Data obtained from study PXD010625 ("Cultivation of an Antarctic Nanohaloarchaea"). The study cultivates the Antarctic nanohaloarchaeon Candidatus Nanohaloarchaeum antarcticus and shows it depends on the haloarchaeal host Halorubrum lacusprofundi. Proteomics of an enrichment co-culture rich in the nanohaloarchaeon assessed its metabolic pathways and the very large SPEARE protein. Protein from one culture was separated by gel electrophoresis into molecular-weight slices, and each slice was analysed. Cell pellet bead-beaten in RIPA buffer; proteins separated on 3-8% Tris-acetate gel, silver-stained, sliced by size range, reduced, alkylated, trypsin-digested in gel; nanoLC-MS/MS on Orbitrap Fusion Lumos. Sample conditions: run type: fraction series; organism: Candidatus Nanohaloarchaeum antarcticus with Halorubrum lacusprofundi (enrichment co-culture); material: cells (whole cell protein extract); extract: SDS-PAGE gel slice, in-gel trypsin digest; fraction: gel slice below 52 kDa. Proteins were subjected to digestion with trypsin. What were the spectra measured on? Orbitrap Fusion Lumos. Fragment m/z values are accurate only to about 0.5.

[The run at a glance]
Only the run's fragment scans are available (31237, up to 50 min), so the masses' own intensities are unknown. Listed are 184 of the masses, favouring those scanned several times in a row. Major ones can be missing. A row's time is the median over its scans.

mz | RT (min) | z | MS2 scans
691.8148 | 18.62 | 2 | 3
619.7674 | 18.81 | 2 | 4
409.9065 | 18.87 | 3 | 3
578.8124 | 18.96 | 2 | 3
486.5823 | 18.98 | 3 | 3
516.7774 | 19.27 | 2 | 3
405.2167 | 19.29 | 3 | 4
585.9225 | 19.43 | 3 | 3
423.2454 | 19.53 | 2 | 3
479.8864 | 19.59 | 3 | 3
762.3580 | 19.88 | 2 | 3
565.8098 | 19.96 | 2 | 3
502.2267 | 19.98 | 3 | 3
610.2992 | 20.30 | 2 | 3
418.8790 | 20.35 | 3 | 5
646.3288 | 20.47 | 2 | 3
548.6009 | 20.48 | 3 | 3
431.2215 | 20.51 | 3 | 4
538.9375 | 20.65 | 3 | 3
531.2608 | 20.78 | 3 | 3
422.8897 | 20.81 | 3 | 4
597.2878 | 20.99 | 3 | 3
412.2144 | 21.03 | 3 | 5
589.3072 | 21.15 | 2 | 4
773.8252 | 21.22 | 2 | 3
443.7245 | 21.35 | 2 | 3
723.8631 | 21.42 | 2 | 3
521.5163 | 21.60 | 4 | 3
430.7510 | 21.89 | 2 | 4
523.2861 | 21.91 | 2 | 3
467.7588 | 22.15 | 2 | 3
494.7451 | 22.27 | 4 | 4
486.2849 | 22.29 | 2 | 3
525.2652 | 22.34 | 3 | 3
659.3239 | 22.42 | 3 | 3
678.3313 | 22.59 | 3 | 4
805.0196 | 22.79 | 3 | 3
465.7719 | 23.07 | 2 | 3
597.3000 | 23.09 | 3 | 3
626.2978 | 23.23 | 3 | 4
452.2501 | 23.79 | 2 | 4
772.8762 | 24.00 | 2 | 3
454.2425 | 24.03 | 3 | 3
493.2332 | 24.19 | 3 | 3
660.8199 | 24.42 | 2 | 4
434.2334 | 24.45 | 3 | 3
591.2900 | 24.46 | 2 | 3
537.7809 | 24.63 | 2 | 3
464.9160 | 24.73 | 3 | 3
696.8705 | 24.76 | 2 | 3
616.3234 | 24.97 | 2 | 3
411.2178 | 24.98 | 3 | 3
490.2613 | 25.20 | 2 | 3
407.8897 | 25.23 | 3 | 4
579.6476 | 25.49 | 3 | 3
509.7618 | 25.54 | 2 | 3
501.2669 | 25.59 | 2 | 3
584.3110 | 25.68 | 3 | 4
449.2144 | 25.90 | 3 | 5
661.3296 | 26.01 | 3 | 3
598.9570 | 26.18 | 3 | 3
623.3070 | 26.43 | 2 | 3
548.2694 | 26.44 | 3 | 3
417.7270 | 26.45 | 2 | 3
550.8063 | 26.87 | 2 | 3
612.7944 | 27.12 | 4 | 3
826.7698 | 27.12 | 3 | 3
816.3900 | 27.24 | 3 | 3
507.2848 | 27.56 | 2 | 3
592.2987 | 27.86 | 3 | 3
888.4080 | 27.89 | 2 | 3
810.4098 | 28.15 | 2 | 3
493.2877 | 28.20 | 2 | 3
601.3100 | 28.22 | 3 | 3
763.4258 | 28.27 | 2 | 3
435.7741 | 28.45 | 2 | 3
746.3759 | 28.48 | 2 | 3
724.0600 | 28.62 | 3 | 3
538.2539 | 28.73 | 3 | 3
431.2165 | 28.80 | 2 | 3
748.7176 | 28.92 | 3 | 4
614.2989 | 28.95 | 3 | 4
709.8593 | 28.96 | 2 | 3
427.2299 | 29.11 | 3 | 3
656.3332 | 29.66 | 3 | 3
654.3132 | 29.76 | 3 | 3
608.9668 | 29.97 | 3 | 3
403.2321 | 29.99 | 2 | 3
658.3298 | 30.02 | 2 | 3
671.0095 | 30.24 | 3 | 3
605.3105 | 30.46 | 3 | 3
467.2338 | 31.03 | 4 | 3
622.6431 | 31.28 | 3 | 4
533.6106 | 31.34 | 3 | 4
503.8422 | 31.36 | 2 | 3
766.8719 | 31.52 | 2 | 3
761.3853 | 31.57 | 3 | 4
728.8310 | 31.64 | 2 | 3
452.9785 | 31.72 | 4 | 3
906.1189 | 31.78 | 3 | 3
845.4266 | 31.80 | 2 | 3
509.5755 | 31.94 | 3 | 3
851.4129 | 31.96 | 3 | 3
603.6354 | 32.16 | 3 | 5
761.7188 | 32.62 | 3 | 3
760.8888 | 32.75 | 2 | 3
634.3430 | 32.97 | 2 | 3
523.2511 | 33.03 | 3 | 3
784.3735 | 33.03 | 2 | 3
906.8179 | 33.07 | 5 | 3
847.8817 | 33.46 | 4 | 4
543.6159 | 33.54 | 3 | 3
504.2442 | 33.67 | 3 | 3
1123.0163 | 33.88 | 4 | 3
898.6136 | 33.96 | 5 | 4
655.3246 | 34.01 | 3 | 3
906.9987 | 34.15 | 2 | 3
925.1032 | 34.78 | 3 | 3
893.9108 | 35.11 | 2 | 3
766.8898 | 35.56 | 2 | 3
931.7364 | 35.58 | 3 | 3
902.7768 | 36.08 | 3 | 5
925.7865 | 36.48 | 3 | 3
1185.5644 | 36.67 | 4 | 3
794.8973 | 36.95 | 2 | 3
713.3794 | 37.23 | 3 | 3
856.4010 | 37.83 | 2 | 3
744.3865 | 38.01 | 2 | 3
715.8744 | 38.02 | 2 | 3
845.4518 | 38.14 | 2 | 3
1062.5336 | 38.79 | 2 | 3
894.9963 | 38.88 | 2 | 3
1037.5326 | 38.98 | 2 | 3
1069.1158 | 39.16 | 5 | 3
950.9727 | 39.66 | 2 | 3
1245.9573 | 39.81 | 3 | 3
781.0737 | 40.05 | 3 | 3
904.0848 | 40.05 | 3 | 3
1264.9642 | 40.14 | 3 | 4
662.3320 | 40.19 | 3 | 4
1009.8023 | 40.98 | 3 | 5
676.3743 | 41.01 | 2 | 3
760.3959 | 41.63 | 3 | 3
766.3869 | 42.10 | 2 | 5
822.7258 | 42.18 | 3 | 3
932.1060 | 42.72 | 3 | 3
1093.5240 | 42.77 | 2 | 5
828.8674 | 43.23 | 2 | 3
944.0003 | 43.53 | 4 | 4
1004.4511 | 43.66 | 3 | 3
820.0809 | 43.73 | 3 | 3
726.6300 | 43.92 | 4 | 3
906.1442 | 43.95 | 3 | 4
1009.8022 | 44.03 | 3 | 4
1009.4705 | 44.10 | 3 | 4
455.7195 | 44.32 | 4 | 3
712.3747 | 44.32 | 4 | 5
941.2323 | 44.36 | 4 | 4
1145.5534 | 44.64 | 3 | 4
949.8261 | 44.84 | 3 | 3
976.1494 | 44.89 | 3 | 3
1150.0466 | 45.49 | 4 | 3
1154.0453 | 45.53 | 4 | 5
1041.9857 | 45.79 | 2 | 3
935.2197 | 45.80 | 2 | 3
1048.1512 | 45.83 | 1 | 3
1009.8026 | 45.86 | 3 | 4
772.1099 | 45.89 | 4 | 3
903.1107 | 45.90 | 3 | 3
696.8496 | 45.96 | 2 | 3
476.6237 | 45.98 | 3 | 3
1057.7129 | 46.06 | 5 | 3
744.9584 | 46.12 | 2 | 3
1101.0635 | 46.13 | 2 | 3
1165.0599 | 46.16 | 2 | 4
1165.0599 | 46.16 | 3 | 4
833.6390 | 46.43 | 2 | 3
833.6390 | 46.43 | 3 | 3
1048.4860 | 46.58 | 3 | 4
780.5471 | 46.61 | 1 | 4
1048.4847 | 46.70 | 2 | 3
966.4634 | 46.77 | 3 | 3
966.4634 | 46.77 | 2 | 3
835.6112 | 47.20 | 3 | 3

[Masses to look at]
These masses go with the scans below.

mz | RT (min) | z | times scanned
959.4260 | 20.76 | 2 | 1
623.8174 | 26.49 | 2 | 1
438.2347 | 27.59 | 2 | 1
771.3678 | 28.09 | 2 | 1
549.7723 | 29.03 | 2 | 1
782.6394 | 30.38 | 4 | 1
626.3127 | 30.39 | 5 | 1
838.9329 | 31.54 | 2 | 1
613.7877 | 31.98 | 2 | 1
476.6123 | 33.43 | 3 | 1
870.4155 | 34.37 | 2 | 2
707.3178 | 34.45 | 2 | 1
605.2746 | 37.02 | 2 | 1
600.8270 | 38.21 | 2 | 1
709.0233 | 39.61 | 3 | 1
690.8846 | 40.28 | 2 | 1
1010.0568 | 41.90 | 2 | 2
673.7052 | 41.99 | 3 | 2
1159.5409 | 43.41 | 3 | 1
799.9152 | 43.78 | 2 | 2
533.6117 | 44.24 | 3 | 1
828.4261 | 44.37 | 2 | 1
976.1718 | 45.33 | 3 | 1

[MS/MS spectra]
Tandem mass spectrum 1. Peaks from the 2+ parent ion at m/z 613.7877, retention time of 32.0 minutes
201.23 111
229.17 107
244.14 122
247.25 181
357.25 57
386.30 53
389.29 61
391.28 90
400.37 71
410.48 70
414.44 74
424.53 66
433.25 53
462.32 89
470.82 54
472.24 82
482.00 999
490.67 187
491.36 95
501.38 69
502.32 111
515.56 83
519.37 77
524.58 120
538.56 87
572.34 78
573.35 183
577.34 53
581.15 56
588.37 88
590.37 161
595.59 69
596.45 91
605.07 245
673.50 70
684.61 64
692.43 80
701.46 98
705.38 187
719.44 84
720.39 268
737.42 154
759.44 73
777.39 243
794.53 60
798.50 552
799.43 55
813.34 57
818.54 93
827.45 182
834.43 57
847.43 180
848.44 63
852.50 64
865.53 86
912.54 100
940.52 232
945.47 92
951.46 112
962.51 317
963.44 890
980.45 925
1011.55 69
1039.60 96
Ranking: {"QFKDAFGADLD": 0.99}
Labelled peaks:
y2-H2O 229.17
y2 247.25
b3-H2O 386.30
y4 433.25
y5-H2O 472.24
b9-H2O++ 482.00
a4 491.36
b4-H2O 501.38
b4-NH3 502.32
b4 519.37
b5-H2O 572.34
b5-NH3 573.35
b5 590.37
precursor-H2O++ 605.07
b6-H2O 719.44
b6-NH3 720.39
b6 737.42
b7-NH3 777.39
b7 794.53
b8-H2O 847.43
b8 865.53
y9 951.46
b9-H2O 962.51
b9-NH3 963.44
b9 980.45

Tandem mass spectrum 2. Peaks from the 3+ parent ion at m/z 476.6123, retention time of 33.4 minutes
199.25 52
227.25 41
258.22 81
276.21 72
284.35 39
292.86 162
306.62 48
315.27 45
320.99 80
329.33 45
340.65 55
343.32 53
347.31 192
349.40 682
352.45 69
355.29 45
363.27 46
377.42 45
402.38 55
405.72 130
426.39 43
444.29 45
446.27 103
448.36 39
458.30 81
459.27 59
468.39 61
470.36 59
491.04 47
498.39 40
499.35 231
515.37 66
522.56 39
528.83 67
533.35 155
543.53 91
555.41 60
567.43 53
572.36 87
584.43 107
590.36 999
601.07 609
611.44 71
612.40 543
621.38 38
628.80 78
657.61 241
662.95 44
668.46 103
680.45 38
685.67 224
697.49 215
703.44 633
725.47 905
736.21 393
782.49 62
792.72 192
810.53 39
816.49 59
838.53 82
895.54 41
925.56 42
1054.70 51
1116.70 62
Ranking: {"GGIDRLLLGSVAEK": 0.99}
Labelled peaks:
y2-H2O 258.22
y2 276.21
y3 347.31
y7++ 352.45
b7++ 363.27
y4 446.27
b9++ 448.36
b5 499.35
y5-H2O 515.37
y5 533.35
y10++ 543.53
y6-H2O 572.36
a6 584.43
y6 590.36
y11++ 601.07
b6 612.40
y12++ 657.61
a7 697.49
y7 703.44
b7 725.47
y8 816.49
b8 838.53
b9 895.54

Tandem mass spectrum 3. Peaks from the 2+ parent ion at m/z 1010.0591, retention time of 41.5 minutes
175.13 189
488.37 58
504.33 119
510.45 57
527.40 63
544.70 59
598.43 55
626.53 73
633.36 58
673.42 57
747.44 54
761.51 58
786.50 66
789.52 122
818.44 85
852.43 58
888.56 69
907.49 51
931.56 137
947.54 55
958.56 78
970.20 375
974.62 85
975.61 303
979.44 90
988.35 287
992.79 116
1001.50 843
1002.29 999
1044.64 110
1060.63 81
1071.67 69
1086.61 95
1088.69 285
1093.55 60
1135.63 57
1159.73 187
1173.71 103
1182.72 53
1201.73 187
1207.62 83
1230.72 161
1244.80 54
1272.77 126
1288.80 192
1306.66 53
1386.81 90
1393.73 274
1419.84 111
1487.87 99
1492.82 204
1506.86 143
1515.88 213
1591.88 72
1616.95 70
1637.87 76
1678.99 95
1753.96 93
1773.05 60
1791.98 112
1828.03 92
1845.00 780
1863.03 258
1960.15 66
Ranking: {"RALSVVYWLLANETLDR": 0.99}
Labelled peaks:
y1 175.13
b8++ 488.37
y4 504.33
b5-NH3 510.45
b5 527.40
a6 598.43
b6 626.53
y5 633.36
y6 747.44
a7 761.51
b7 789.52
y7 818.44
y8 931.56
a8 947.54
b8-NH3 958.56
b8 975.61
precursor-H2O++ 1001.50
y9 1044.64
a9 1060.63
b9-NH3 1071.67
b9 1088.69
a10 1173.71
b10 1201.73
y10 1230.72
a11 1244.80
b11 1272.77
b12 1386.81
y11 1393.73
a13 1487.87
y12 1492.82
b13 1515.88
y13 1591.88
b14 1616.95
y14 1678.99
y15 1791.98
b16-NH3 1828.03
b16 1845.00
y16 1863.03

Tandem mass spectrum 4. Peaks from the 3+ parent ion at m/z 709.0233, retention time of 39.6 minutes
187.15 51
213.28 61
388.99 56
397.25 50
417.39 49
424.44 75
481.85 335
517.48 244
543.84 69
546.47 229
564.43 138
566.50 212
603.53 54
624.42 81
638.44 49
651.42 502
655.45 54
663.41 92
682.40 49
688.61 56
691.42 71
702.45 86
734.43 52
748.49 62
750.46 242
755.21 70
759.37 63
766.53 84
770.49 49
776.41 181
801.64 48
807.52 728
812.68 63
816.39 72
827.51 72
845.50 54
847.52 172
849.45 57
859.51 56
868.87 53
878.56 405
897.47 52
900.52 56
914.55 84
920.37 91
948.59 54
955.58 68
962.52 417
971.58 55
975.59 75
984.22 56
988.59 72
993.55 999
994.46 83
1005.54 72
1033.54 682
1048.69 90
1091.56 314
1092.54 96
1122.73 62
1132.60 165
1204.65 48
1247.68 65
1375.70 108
Ranking: {"LAHDEPLADAVDAGVSFIER": 0.99}
Labelled peaks:
y3 417.39
b8++ 424.44
b9++ 481.85
b10++ 517.48
y4 564.43
b5 or b11++ 566.50
b12++ 624.42
y5 651.42
b6 663.41
b14++ 688.61
a7 748.49
y6 750.46
b7 776.41
y7 807.52
b8 847.52
y8 878.56
b9 962.52
y9-H2O 975.59
y9 993.55
y9 13C 994.46
b10 1033.54
b11 1132.60
b12 1247.68
b14 1375.70

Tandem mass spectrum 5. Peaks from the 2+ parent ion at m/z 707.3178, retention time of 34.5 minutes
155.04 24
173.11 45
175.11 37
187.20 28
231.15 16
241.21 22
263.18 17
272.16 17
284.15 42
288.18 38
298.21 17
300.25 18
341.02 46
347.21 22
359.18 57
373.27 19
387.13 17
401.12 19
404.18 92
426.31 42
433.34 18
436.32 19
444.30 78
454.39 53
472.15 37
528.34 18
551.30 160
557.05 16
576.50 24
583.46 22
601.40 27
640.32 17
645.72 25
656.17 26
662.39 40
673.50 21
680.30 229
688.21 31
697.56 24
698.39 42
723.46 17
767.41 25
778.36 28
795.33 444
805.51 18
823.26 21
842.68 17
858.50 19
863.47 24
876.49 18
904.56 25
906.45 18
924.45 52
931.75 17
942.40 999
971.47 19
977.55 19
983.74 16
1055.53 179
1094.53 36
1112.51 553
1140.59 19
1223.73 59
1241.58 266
Ranking: {"ATEGLFDEFGGDR": 0.99}
Labelled peaks:
b2-H2O 155.04
b2 173.11
y1 175.11
b3-H2O 284.15
y3 347.21
b4 359.18
y4 404.18
a5 444.30
b5 472.15
y5 551.30
b6-H2O 601.40
y6-H2O 662.39
y6 680.30
precursor-H2O++ 698.39
y7-NH3 778.36
y7 795.33
b8 863.47
y8-H2O 924.45
y8 942.40
y9 1055.53
y10-H2O 1094.53
y10 1112.51
y11 1241.58

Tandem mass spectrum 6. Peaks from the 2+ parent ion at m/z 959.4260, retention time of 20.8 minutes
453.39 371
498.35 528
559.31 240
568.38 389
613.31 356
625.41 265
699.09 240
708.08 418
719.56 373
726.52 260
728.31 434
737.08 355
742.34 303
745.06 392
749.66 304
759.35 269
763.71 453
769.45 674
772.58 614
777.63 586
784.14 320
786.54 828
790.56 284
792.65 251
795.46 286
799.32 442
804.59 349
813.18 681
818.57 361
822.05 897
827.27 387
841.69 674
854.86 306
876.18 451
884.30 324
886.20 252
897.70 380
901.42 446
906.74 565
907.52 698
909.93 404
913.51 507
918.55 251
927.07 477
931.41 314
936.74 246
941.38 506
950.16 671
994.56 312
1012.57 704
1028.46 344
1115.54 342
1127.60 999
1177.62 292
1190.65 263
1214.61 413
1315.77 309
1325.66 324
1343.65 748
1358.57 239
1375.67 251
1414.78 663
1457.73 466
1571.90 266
Ranking: {"VPAGKN(deam)GSGGSVDSENNAGAE": 0.95}
Labelled peaks:
b5 453.39
b6 568.38
b7 625.41
b9 769.45
b20++ 886.20
y20++ 909.93
b11 913.51
b12-H2O 994.56
b12 1012.57
b13 1127.60
b14 1214.61
b15-H2O 1325.66
b15 1343.65
b16 1457.73
b17 1571.90

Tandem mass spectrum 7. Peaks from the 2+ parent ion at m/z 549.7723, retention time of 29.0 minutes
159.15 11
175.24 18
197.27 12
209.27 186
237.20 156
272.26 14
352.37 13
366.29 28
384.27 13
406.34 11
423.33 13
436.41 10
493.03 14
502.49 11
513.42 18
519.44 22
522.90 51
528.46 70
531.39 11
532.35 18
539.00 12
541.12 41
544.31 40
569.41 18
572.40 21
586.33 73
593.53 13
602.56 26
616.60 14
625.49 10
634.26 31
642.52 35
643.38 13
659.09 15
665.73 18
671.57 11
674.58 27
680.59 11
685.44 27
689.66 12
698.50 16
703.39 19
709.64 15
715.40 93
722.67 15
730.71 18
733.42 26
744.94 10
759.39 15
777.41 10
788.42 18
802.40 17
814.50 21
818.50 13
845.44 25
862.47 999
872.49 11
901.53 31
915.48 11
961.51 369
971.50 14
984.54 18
Ranking: {"HVFEYTFR": 0.99}
Labelled peaks:
a2 209.27
b2 237.20
b3-H2O 366.29
y4 586.33
y5 715.40
y6-NH3 845.44
y6 862.47
y7 961.51

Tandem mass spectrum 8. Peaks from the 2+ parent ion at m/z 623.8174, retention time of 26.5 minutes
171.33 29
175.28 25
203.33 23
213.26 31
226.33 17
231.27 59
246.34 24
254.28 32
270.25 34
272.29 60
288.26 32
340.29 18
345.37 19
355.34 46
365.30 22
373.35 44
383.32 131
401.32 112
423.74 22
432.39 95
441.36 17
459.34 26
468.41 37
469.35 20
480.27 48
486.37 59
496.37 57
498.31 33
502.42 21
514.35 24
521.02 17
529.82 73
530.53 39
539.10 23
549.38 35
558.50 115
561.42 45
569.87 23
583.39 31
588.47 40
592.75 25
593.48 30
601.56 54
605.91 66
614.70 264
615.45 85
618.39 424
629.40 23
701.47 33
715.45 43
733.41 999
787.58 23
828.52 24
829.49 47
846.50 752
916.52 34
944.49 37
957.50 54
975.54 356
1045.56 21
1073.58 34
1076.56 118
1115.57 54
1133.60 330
Ranking: {"LGTEIDGESVAR": 0.99}
Labelled peaks:
y1 175.28
y2 246.34
b3-H2O 254.28
b3 272.29
y3 345.37
a4 373.35
b4-H2O 383.32
b4 401.32
y8++ 423.74
y4 432.39
a5 486.37
b5-H2O 496.37
b5 514.35
y11-H2O++ 558.50
y5 561.42
precursor-H2O++ 614.70
y6 618.39
b6 629.40
y7-H2O 715.45
y7 733.41
y8-H2O 828.52
y8-NH3 829.49
y8 846.50
y9-H2O 957.50
y9 975.54
y10 1076.56
y11-H2O 1115.57
y11 1133.60

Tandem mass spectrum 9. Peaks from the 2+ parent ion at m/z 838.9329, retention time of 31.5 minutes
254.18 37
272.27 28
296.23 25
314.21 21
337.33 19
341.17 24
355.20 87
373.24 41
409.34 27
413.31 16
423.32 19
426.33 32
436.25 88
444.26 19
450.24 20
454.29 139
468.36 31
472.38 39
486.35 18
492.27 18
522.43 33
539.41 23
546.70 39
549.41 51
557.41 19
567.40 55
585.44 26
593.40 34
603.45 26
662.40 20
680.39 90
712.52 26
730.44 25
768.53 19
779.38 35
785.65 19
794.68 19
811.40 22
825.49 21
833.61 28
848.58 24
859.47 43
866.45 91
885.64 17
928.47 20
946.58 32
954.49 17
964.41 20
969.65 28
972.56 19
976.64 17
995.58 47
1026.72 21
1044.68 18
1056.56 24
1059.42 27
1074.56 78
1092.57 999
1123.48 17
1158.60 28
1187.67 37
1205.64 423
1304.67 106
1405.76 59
Ranking: {"GTLTVLPESVSTEESK": 0.99}
Labelled peaks:
b3-H2O 254.18
b3 272.27
b4-H2O 355.20
b4 373.24
b5-H2O 454.29
b5 472.38
y4 492.27
b6-H2O 567.40
b6 585.44
y5 593.40
y11++ 603.45
y6-H2O 662.40
y6 680.39
y7 779.38
b8 811.40
y8-H2O 848.58
y8 866.45
a10 969.65
y9 995.58
y10-H2O 1074.56
y10 1092.57
y11-H2O 1187.67
y11 1205.64
y12 1304.67
y13 1405.76

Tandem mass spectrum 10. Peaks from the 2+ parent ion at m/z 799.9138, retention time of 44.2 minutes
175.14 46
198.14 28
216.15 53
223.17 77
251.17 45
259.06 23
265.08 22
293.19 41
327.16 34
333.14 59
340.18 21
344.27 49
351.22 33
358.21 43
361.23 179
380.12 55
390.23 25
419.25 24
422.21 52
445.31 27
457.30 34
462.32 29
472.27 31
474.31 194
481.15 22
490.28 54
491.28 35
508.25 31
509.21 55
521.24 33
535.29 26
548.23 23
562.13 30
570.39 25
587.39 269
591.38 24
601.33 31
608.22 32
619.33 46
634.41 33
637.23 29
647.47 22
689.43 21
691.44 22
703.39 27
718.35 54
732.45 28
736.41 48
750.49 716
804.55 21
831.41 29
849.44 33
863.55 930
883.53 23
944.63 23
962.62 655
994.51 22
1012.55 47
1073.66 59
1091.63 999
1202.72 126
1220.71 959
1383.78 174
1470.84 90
Ranking: {"GASYEEVLYLLWR": 0.99}
Labelled peaks:
y1 175.14
b3-H2O 198.14
b3 216.15
y2-NH3 344.27
a4 351.22
y2 or b4-H2O 361.23
y3-NH3 457.30
y3 474.31
b5-H2O 490.28
b5 508.25
y4-NH3 570.39
y4 587.39
b6-H2O 619.33
b6 637.23
b7-H2O 718.35
y5-H2O 732.45
b7 736.41
y5 750.49
b8-H2O 831.41
b8 849.44
y6 863.55
y7-H2O 944.63
y7 962.62
b9-H2O 994.51
b9 1012.55
y8-H2O 1073.66
y8 1091.63
y9-H2O 1202.72
y9 1220.71
y10 1383.78
y11 1470.84

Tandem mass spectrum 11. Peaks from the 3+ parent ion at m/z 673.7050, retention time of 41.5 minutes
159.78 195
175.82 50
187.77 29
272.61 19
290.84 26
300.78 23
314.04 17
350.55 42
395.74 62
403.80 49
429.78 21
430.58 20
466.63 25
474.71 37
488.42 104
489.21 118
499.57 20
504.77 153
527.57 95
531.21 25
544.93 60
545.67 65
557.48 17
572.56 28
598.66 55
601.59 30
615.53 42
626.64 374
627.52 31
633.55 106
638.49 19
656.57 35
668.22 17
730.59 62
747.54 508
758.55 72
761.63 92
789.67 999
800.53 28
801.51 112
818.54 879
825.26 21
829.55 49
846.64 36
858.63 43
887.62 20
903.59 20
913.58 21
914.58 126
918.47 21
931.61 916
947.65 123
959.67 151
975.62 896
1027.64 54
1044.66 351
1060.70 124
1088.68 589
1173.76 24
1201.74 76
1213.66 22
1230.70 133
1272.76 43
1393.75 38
The same neutral mass as scan 3, in a different charge state and at about the same time. The peaks in common include scan 3's b11, y5, y6, y7, y8, y9, y10 and y11.
Ranking: {"RALSVVYWLLANETLDR": 0.99}
Labelled peaks:
y8++ 466.63
b8++ 488.42
b5 527.57
b9++ 544.93
b10++ 601.59
y5-H2O 615.53
b6 626.64
b6 13C 627.52
y5 633.55
y6 747.54
b13++ 758.55
a7 761.63
b7 789.67
y7-NH3 801.51
y7 818.54
y8-H2O 913.58
y8 931.61
a8 947.65
b8 975.62
y9-NH3 1027.64
y9 1044.66
b9 1088.68
b10 1201.74
y10 1230.70
b11 1272.76
y11 1393.75

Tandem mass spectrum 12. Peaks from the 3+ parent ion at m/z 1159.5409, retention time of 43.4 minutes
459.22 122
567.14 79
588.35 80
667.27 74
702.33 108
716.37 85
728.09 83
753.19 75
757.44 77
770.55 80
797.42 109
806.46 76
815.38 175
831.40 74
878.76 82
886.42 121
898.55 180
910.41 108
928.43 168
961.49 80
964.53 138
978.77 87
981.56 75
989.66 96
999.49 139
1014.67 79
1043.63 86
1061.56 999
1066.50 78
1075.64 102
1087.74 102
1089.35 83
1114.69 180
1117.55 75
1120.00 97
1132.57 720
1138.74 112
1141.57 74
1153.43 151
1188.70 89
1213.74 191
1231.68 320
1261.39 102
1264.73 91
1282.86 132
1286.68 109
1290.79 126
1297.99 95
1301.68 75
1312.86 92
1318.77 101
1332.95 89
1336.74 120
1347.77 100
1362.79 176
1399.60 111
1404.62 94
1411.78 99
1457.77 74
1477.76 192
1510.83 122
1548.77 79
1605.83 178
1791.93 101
Ranking: {"NDETLELLAETAVSQADAGADMVAPSAMTDGQVR": 0.99}
Labelled peaks:
y4 459.22
y11++ 567.14
b6 702.33
b7-H2O 797.42
y7 806.46
b7 815.38
b8-H2O 910.41
b8 928.43
y9 964.53
b9-H2O 981.56
b9 999.49
y10 1061.56
y22++ 1089.35
y11 1132.57
y12 1231.68
y13 1362.79
b13 1399.60
y14 1477.76
y15 1548.77
y16 1605.83
y18 1791.93

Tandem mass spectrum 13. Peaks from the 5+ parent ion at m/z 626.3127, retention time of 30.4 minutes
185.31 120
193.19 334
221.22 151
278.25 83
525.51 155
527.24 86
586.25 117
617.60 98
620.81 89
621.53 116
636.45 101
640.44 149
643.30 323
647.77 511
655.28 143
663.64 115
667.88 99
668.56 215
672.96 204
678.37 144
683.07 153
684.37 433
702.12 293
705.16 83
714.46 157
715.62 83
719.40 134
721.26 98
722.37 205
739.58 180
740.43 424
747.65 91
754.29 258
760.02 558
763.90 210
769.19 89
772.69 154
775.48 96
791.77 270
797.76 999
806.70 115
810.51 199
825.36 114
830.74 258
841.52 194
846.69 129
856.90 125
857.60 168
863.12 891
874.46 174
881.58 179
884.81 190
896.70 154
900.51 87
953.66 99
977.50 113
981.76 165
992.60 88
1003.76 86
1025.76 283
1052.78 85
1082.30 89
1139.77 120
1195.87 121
Ranking: {"GYGYTPVLNLSGHGVERYDAHTGPTVPNR": 0.99}
Labelled peaks:
a2 193.19
b2 or b4++ 221.22
b3 278.25
y10++ 525.51
y5 586.25
y19+++ 684.37
y7 740.43
y21+++ 760.02
y22+++ 797.76
y23+++ 830.74
y8 841.52
y15++ or y24-H2O+++ 856.90
y24+++ 863.12
y16++ 884.81
y25+++ 896.70
y17++ 953.66
y19++ 1025.76
y20++ 1082.30
y22++ 1195.87

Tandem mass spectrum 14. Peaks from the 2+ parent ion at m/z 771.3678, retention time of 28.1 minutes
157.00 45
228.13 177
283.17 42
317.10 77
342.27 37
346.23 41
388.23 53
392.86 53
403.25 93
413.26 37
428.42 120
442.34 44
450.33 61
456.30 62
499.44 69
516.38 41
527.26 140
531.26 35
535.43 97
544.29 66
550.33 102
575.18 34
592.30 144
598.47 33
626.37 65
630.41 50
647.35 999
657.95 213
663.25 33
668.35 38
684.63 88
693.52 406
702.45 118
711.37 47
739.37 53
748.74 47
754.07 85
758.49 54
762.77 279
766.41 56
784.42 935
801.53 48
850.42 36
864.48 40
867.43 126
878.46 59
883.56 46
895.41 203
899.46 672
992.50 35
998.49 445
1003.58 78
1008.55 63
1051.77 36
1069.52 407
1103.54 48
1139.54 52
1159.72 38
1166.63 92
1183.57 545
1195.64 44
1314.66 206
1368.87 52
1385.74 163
Ranking: {"GVAMNAVDHPFGGGGR": 0.99}
Labelled peaks:
b3 228.13
y4 346.23
y8++ 392.86
y5 403.25
y9++ 450.33
b5-NH3 456.30
a6 516.38
b6-NH3 527.26
y11++ 535.43
b6 544.29
y6 550.33
y12++ 592.30
b7-NH3 626.37
y7-NH3 630.41
y7 647.35
y13++ 657.95
b15++ or y14-H2O++ 684.63
y14++ 693.52
b8 758.49
y8-H2O 766.41
y8 784.42
a9 867.43
b9-NH3 878.46
b9 895.41
y9 899.46
b10 992.50
y10 998.49
y11 1069.52
b11 1139.54
y12-NH3 1166.63
y12 1183.57
y13 1314.66
y14 1385.74

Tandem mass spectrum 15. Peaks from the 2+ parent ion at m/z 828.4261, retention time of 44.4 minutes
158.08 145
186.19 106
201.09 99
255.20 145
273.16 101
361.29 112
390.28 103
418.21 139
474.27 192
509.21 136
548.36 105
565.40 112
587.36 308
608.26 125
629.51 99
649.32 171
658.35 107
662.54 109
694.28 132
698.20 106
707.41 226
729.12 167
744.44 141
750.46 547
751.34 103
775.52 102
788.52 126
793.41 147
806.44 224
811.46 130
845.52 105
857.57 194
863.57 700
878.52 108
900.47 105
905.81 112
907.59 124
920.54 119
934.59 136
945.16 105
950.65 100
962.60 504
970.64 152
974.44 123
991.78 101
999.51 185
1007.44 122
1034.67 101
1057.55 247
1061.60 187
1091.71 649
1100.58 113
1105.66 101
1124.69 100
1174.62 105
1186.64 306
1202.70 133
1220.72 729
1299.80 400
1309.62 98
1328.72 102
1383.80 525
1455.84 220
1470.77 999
Compared with scan 10, this peptide measures about 57.02 Da heavier. Recurring here: scan 10's y4, y5, y6, y7, y8, y9, y10 and y11. Moved by the same mass: that scan's b3 to 273.16, b5 to 565.40, b6 to 694.28, b7 to 793.41.
Ranking: {"(cam)-GASYEEVLYLLWR": 0.70, "other": 0.30}
Labelled peaks:
a2 or y1-NH3 158.08
b2 186.19
b3-H2O 255.20
b3 273.16
y2 361.29
b4-H2O 418.21
y3 474.27
b5 565.40
y4 587.36
b6 694.28
y5 750.46
y5 13C 751.34
b7 793.41
y6-H2O 845.52
y6 863.57
y7 962.60
y8 1091.71
y9-H2O 1202.70
y9 1220.72
y10 1383.80
y11 1470.77

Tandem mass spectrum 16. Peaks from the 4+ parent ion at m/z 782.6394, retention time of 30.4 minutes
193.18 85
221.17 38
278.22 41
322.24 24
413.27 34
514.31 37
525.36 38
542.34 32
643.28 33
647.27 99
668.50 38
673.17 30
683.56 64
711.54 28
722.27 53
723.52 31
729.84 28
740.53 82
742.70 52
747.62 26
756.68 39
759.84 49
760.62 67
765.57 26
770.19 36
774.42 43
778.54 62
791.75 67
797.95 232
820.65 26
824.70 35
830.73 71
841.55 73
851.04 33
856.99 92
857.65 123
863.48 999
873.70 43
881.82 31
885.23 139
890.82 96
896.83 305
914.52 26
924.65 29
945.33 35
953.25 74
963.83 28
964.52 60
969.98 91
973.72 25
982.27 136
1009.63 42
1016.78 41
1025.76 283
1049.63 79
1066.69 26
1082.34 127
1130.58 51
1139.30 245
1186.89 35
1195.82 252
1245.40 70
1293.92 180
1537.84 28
The same neutral mass as scan 13, in a different charge state and at about the same time. The peaks in common include that scan's b3, y7, y8, y16++, y19++, y20++, y22++ and y25+++.
Ranking: {"GYGYTPVLNLSGHGVERYDAHTGPTVPNR": 0.99}
Labelled peaks:
a2 193.18
b2 221.17
b3 278.22
b5 542.34
y6 683.56
y7 740.53
y13++ 742.70
y8 841.55
y16++ 885.23
y25-H2O+++ 890.82
y25+++ 896.83
y27+++ 969.98
y18++ 982.27
y19++ 1025.76
y10 1049.63
y20++ 1082.34
y21++ 1139.30
y22++ 1195.82
y23++ 1245.40
y24++ 1293.92

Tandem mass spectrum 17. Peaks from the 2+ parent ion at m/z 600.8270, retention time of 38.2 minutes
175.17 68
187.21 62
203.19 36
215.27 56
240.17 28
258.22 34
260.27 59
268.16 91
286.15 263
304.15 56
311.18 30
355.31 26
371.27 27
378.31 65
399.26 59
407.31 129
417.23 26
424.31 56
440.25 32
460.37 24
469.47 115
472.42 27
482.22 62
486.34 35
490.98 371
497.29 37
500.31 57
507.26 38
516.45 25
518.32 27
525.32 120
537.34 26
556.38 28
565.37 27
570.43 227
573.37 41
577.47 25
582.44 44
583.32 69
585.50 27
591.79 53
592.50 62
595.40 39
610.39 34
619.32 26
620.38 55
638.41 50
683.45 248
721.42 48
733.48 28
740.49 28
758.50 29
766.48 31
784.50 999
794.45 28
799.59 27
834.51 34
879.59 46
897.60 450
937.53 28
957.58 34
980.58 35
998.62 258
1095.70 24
Ranking: {"DSTLTLYFIK": 0.99}
Labelled peaks:
a2 175.17
b2 203.19
y2 260.27
b3-H2O 286.15
b3 304.15
b4-H2O 399.26
y3 407.31
b4 417.23
y8-H2O++ 490.98
b5-H2O 500.31
b5 518.32
y4 570.43
y5 683.45
y6 784.50
b7 794.45
y7-H2O 879.59
y7 897.60
y8-H2O 980.58
y8 998.62

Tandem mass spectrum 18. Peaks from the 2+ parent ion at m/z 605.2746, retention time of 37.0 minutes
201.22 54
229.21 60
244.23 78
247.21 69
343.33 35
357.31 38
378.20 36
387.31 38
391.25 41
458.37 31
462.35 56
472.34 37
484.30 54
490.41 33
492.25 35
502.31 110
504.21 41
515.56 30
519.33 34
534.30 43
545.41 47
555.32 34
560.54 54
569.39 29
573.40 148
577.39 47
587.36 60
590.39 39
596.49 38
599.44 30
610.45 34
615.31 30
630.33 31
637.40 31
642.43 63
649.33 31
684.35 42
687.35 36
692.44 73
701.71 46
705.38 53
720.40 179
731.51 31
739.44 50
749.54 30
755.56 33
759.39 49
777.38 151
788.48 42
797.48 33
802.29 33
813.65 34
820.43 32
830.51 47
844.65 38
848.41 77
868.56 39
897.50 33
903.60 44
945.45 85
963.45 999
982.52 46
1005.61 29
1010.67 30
Against scan 1, this peptide measures about 17.03 Da lighter. Recurring here: that scan's y2. Moved by the same mass: that scan's b4 to 502.31, b5 to 573.40, b6 to 720.40, b7 to 777.38, b8 to 848.41.
Ranking: {"(pyro)-QFKDAFGADLD": 0.99}
Labelled peaks:
y2-H2O 229.21
y2 247.21
b3 387.31
y5-H2O 472.34
b4-H2O 484.30
b4 502.31
b5-H2O 555.32
b5 573.40
y6 637.40
a6 692.44
b6 720.40
b7-H2O 759.39
b7 777.38
a8 820.43
b8-H2O 830.51
b8 848.41
b9-H2O 945.45
b9 963.45

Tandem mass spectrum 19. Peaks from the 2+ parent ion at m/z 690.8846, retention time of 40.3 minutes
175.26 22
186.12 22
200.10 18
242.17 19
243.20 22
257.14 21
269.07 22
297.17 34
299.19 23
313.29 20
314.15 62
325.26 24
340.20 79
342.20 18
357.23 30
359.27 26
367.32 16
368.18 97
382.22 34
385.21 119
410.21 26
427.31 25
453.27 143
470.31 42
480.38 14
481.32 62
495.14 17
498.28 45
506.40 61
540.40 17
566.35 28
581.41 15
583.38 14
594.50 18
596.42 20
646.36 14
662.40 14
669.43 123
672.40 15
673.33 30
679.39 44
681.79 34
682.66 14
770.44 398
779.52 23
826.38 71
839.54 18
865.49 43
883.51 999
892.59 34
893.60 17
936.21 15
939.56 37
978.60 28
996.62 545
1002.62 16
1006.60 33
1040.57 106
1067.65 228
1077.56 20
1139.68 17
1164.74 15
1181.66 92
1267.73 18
Ranking: {"AGANAILTYFALR": 0.99}
Labelled peaks:
y1 175.26
b3 200.10
b4-NH3 297.17
b4 314.15
a5 357.23
y3 359.27
b5-NH3 368.18
b5 385.21
a6 470.31
b6-NH3 481.32
b6 498.28
y4 506.40
y5 669.43
y6 770.44
y7-H2O 865.49
y7 883.51
y8-H2O 978.60
y8 996.62
y9 1067.65
y10 1181.66

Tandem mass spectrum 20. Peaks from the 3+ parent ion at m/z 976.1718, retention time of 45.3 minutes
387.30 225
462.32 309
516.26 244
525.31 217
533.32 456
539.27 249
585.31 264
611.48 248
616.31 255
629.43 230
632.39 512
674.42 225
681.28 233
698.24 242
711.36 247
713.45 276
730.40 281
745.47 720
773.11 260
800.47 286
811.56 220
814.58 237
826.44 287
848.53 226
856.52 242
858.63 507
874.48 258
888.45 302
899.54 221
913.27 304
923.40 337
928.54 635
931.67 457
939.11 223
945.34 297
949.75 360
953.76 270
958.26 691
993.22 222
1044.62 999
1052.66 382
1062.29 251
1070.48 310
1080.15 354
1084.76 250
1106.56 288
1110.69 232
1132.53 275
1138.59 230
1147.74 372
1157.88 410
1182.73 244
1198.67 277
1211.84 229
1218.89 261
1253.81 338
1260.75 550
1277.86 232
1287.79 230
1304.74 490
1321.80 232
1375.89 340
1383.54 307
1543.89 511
Ranking: {"DSIAELTGSPVPTDPAAFLDAILVAASER": 0.99}
Labelled peaks:
b4 387.30
y4 462.32
b5 516.26
y5 533.32
b6 629.43
y6 632.39
b7 730.40
y7 745.47
b9-H2O 856.52
y8 858.63
b9 874.48
y10 1044.62
b11 or y21++ 1070.48
y11 1157.88
y12-NH3 1287.79
y12 1304.74
y13 1375.89
y15 1543.89

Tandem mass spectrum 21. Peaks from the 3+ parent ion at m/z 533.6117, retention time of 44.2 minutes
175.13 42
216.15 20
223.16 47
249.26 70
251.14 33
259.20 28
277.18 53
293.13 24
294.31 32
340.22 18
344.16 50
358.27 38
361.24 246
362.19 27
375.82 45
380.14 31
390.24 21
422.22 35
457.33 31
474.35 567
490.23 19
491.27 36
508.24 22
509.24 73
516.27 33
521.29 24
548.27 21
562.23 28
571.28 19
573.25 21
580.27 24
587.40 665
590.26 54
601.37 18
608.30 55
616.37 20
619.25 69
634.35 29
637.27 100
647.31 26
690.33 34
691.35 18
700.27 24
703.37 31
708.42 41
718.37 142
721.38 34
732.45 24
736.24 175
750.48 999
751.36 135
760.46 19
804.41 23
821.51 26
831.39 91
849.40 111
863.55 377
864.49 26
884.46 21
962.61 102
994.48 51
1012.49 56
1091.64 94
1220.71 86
The same neutral mass as scan 10, in a different charge state and at about the same time. Shared peaks include scan 10's y1, y3, y4, y5, y6, y7, y8 and y9.
Ranking: {"GASYEEVLYLLWR": 0.99}
Labelled peaks:
y1 175.13
b3 216.15
y4++ 294.31
y2-NH3 344.16
y2 361.24
y2 13C 362.19
y5++ 375.82
y3-NH3 457.33
y3 474.35
b5 508.24
y4 587.40
b6-H2O 619.25
b6 637.27
b7-H2O 718.37
y5-H2O 732.45
y11++ or b7 736.24
y5 750.48
y5 13C 751.36
b8-H2O 831.39
b8 849.40
y6 863.55
y6 13C 864.49
y7 962.61
b9-H2O 994.48
b9 1012.49
y8 1091.64
y9 1220.71

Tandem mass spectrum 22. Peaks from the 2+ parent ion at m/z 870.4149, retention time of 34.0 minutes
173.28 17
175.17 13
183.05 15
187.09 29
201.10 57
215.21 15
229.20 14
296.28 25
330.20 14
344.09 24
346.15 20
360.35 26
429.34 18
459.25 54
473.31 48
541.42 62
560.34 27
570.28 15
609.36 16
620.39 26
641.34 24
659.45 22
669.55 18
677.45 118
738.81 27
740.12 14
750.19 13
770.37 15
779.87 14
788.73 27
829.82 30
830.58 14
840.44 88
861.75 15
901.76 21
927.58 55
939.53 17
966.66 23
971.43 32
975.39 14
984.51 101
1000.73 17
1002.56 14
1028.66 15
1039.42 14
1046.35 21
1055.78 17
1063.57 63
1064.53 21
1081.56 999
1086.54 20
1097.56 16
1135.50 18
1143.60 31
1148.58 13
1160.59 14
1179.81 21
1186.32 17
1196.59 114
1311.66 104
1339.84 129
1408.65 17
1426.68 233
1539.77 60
Ranking: {"VTIDDDPGSYGFLANR": 0.99}
Labelled peaks:
y1 175.17
b2 201.10
b3-H2O 296.28
y3 360.35
y4 473.31
y10++ 541.42
y5 620.39
b6-H2O 641.34
y6 677.45
y7 840.44
y8 927.58
y9-H2O 966.66
y9 984.51
y10 1081.56
y11 1196.59
y12 1311.66
y13 1426.68
y14 1539.77

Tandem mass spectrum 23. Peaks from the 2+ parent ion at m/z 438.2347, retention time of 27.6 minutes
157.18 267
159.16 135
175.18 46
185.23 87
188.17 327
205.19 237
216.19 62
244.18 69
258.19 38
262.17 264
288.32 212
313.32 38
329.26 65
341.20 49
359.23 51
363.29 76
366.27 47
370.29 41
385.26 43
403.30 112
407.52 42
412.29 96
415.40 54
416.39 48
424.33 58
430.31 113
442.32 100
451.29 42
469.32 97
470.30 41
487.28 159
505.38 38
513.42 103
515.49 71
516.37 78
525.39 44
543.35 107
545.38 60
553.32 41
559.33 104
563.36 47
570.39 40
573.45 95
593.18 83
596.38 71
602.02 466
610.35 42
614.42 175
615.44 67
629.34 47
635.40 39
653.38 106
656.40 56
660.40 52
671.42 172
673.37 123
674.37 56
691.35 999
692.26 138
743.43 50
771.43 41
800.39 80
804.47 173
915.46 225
Ranking: {"ALKEATGW": 0.99}
Labelled peaks:
a2 157.18
Imm-W 159.16
b2 185.23
y1-NH3 188.17
y1 205.19
y2-H2O 244.18
y2 262.17
b3 313.32
y3 363.29
b4-H2O 424.33
b4 442.32
b5 513.42
y5-H2O 545.38
y5 563.36
b6-H2O 596.38
b6 614.42
b6 13C 615.44
b7-H2O 653.38
b7 671.42
y6-H2O 673.37
y6 691.35
y6 13C 692.26
y7 804.47

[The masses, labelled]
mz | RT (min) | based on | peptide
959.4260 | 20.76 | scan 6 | VPAGKN(deam)GSGGSVDSENNAGAE
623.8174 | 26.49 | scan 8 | LGTEIDGESVAR
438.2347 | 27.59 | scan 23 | ALKEATGW
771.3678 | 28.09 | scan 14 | GVAMNAVDHPFGGGGR
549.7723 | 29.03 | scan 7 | HVFEYTFR
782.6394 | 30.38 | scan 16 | GYGYTPVLNLSGHGVERYDAHTGPTVPNR
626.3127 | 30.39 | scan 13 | GYGYTPVLNLSGHGVERYDAHTGPTVPNR
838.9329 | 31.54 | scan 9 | GTLTVLPESVSTEESK
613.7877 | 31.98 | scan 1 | QFKDAFGADLD
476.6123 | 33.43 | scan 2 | GGIDRLLLGSVAEK
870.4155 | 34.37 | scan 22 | VTIDDDPGSYGFLANR
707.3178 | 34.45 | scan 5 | ATEGLFDEFGGDR
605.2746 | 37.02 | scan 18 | (pyro)-QFKDAFGADLD
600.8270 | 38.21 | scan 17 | DSTLTLYFIK
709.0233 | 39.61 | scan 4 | LAHDEPLADAVDAGVSFIER
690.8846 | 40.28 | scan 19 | AGANAILTYFALR
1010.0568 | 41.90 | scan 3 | RALSVVYWLLANETLDR
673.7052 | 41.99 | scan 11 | RALSVVYWLLANETLDR
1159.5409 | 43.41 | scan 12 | NDETLELLAETAVSQADAGADMVAPSAMTDGQVR
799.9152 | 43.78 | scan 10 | GASYEEVLYLLWR
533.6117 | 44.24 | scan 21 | GASYEEVLYLLWR
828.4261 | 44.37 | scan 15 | (cam)-GASYEEVLYLLWR (uncertain)
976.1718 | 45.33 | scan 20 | DSIAELTGSPVPTDPAAFLDAILVAASER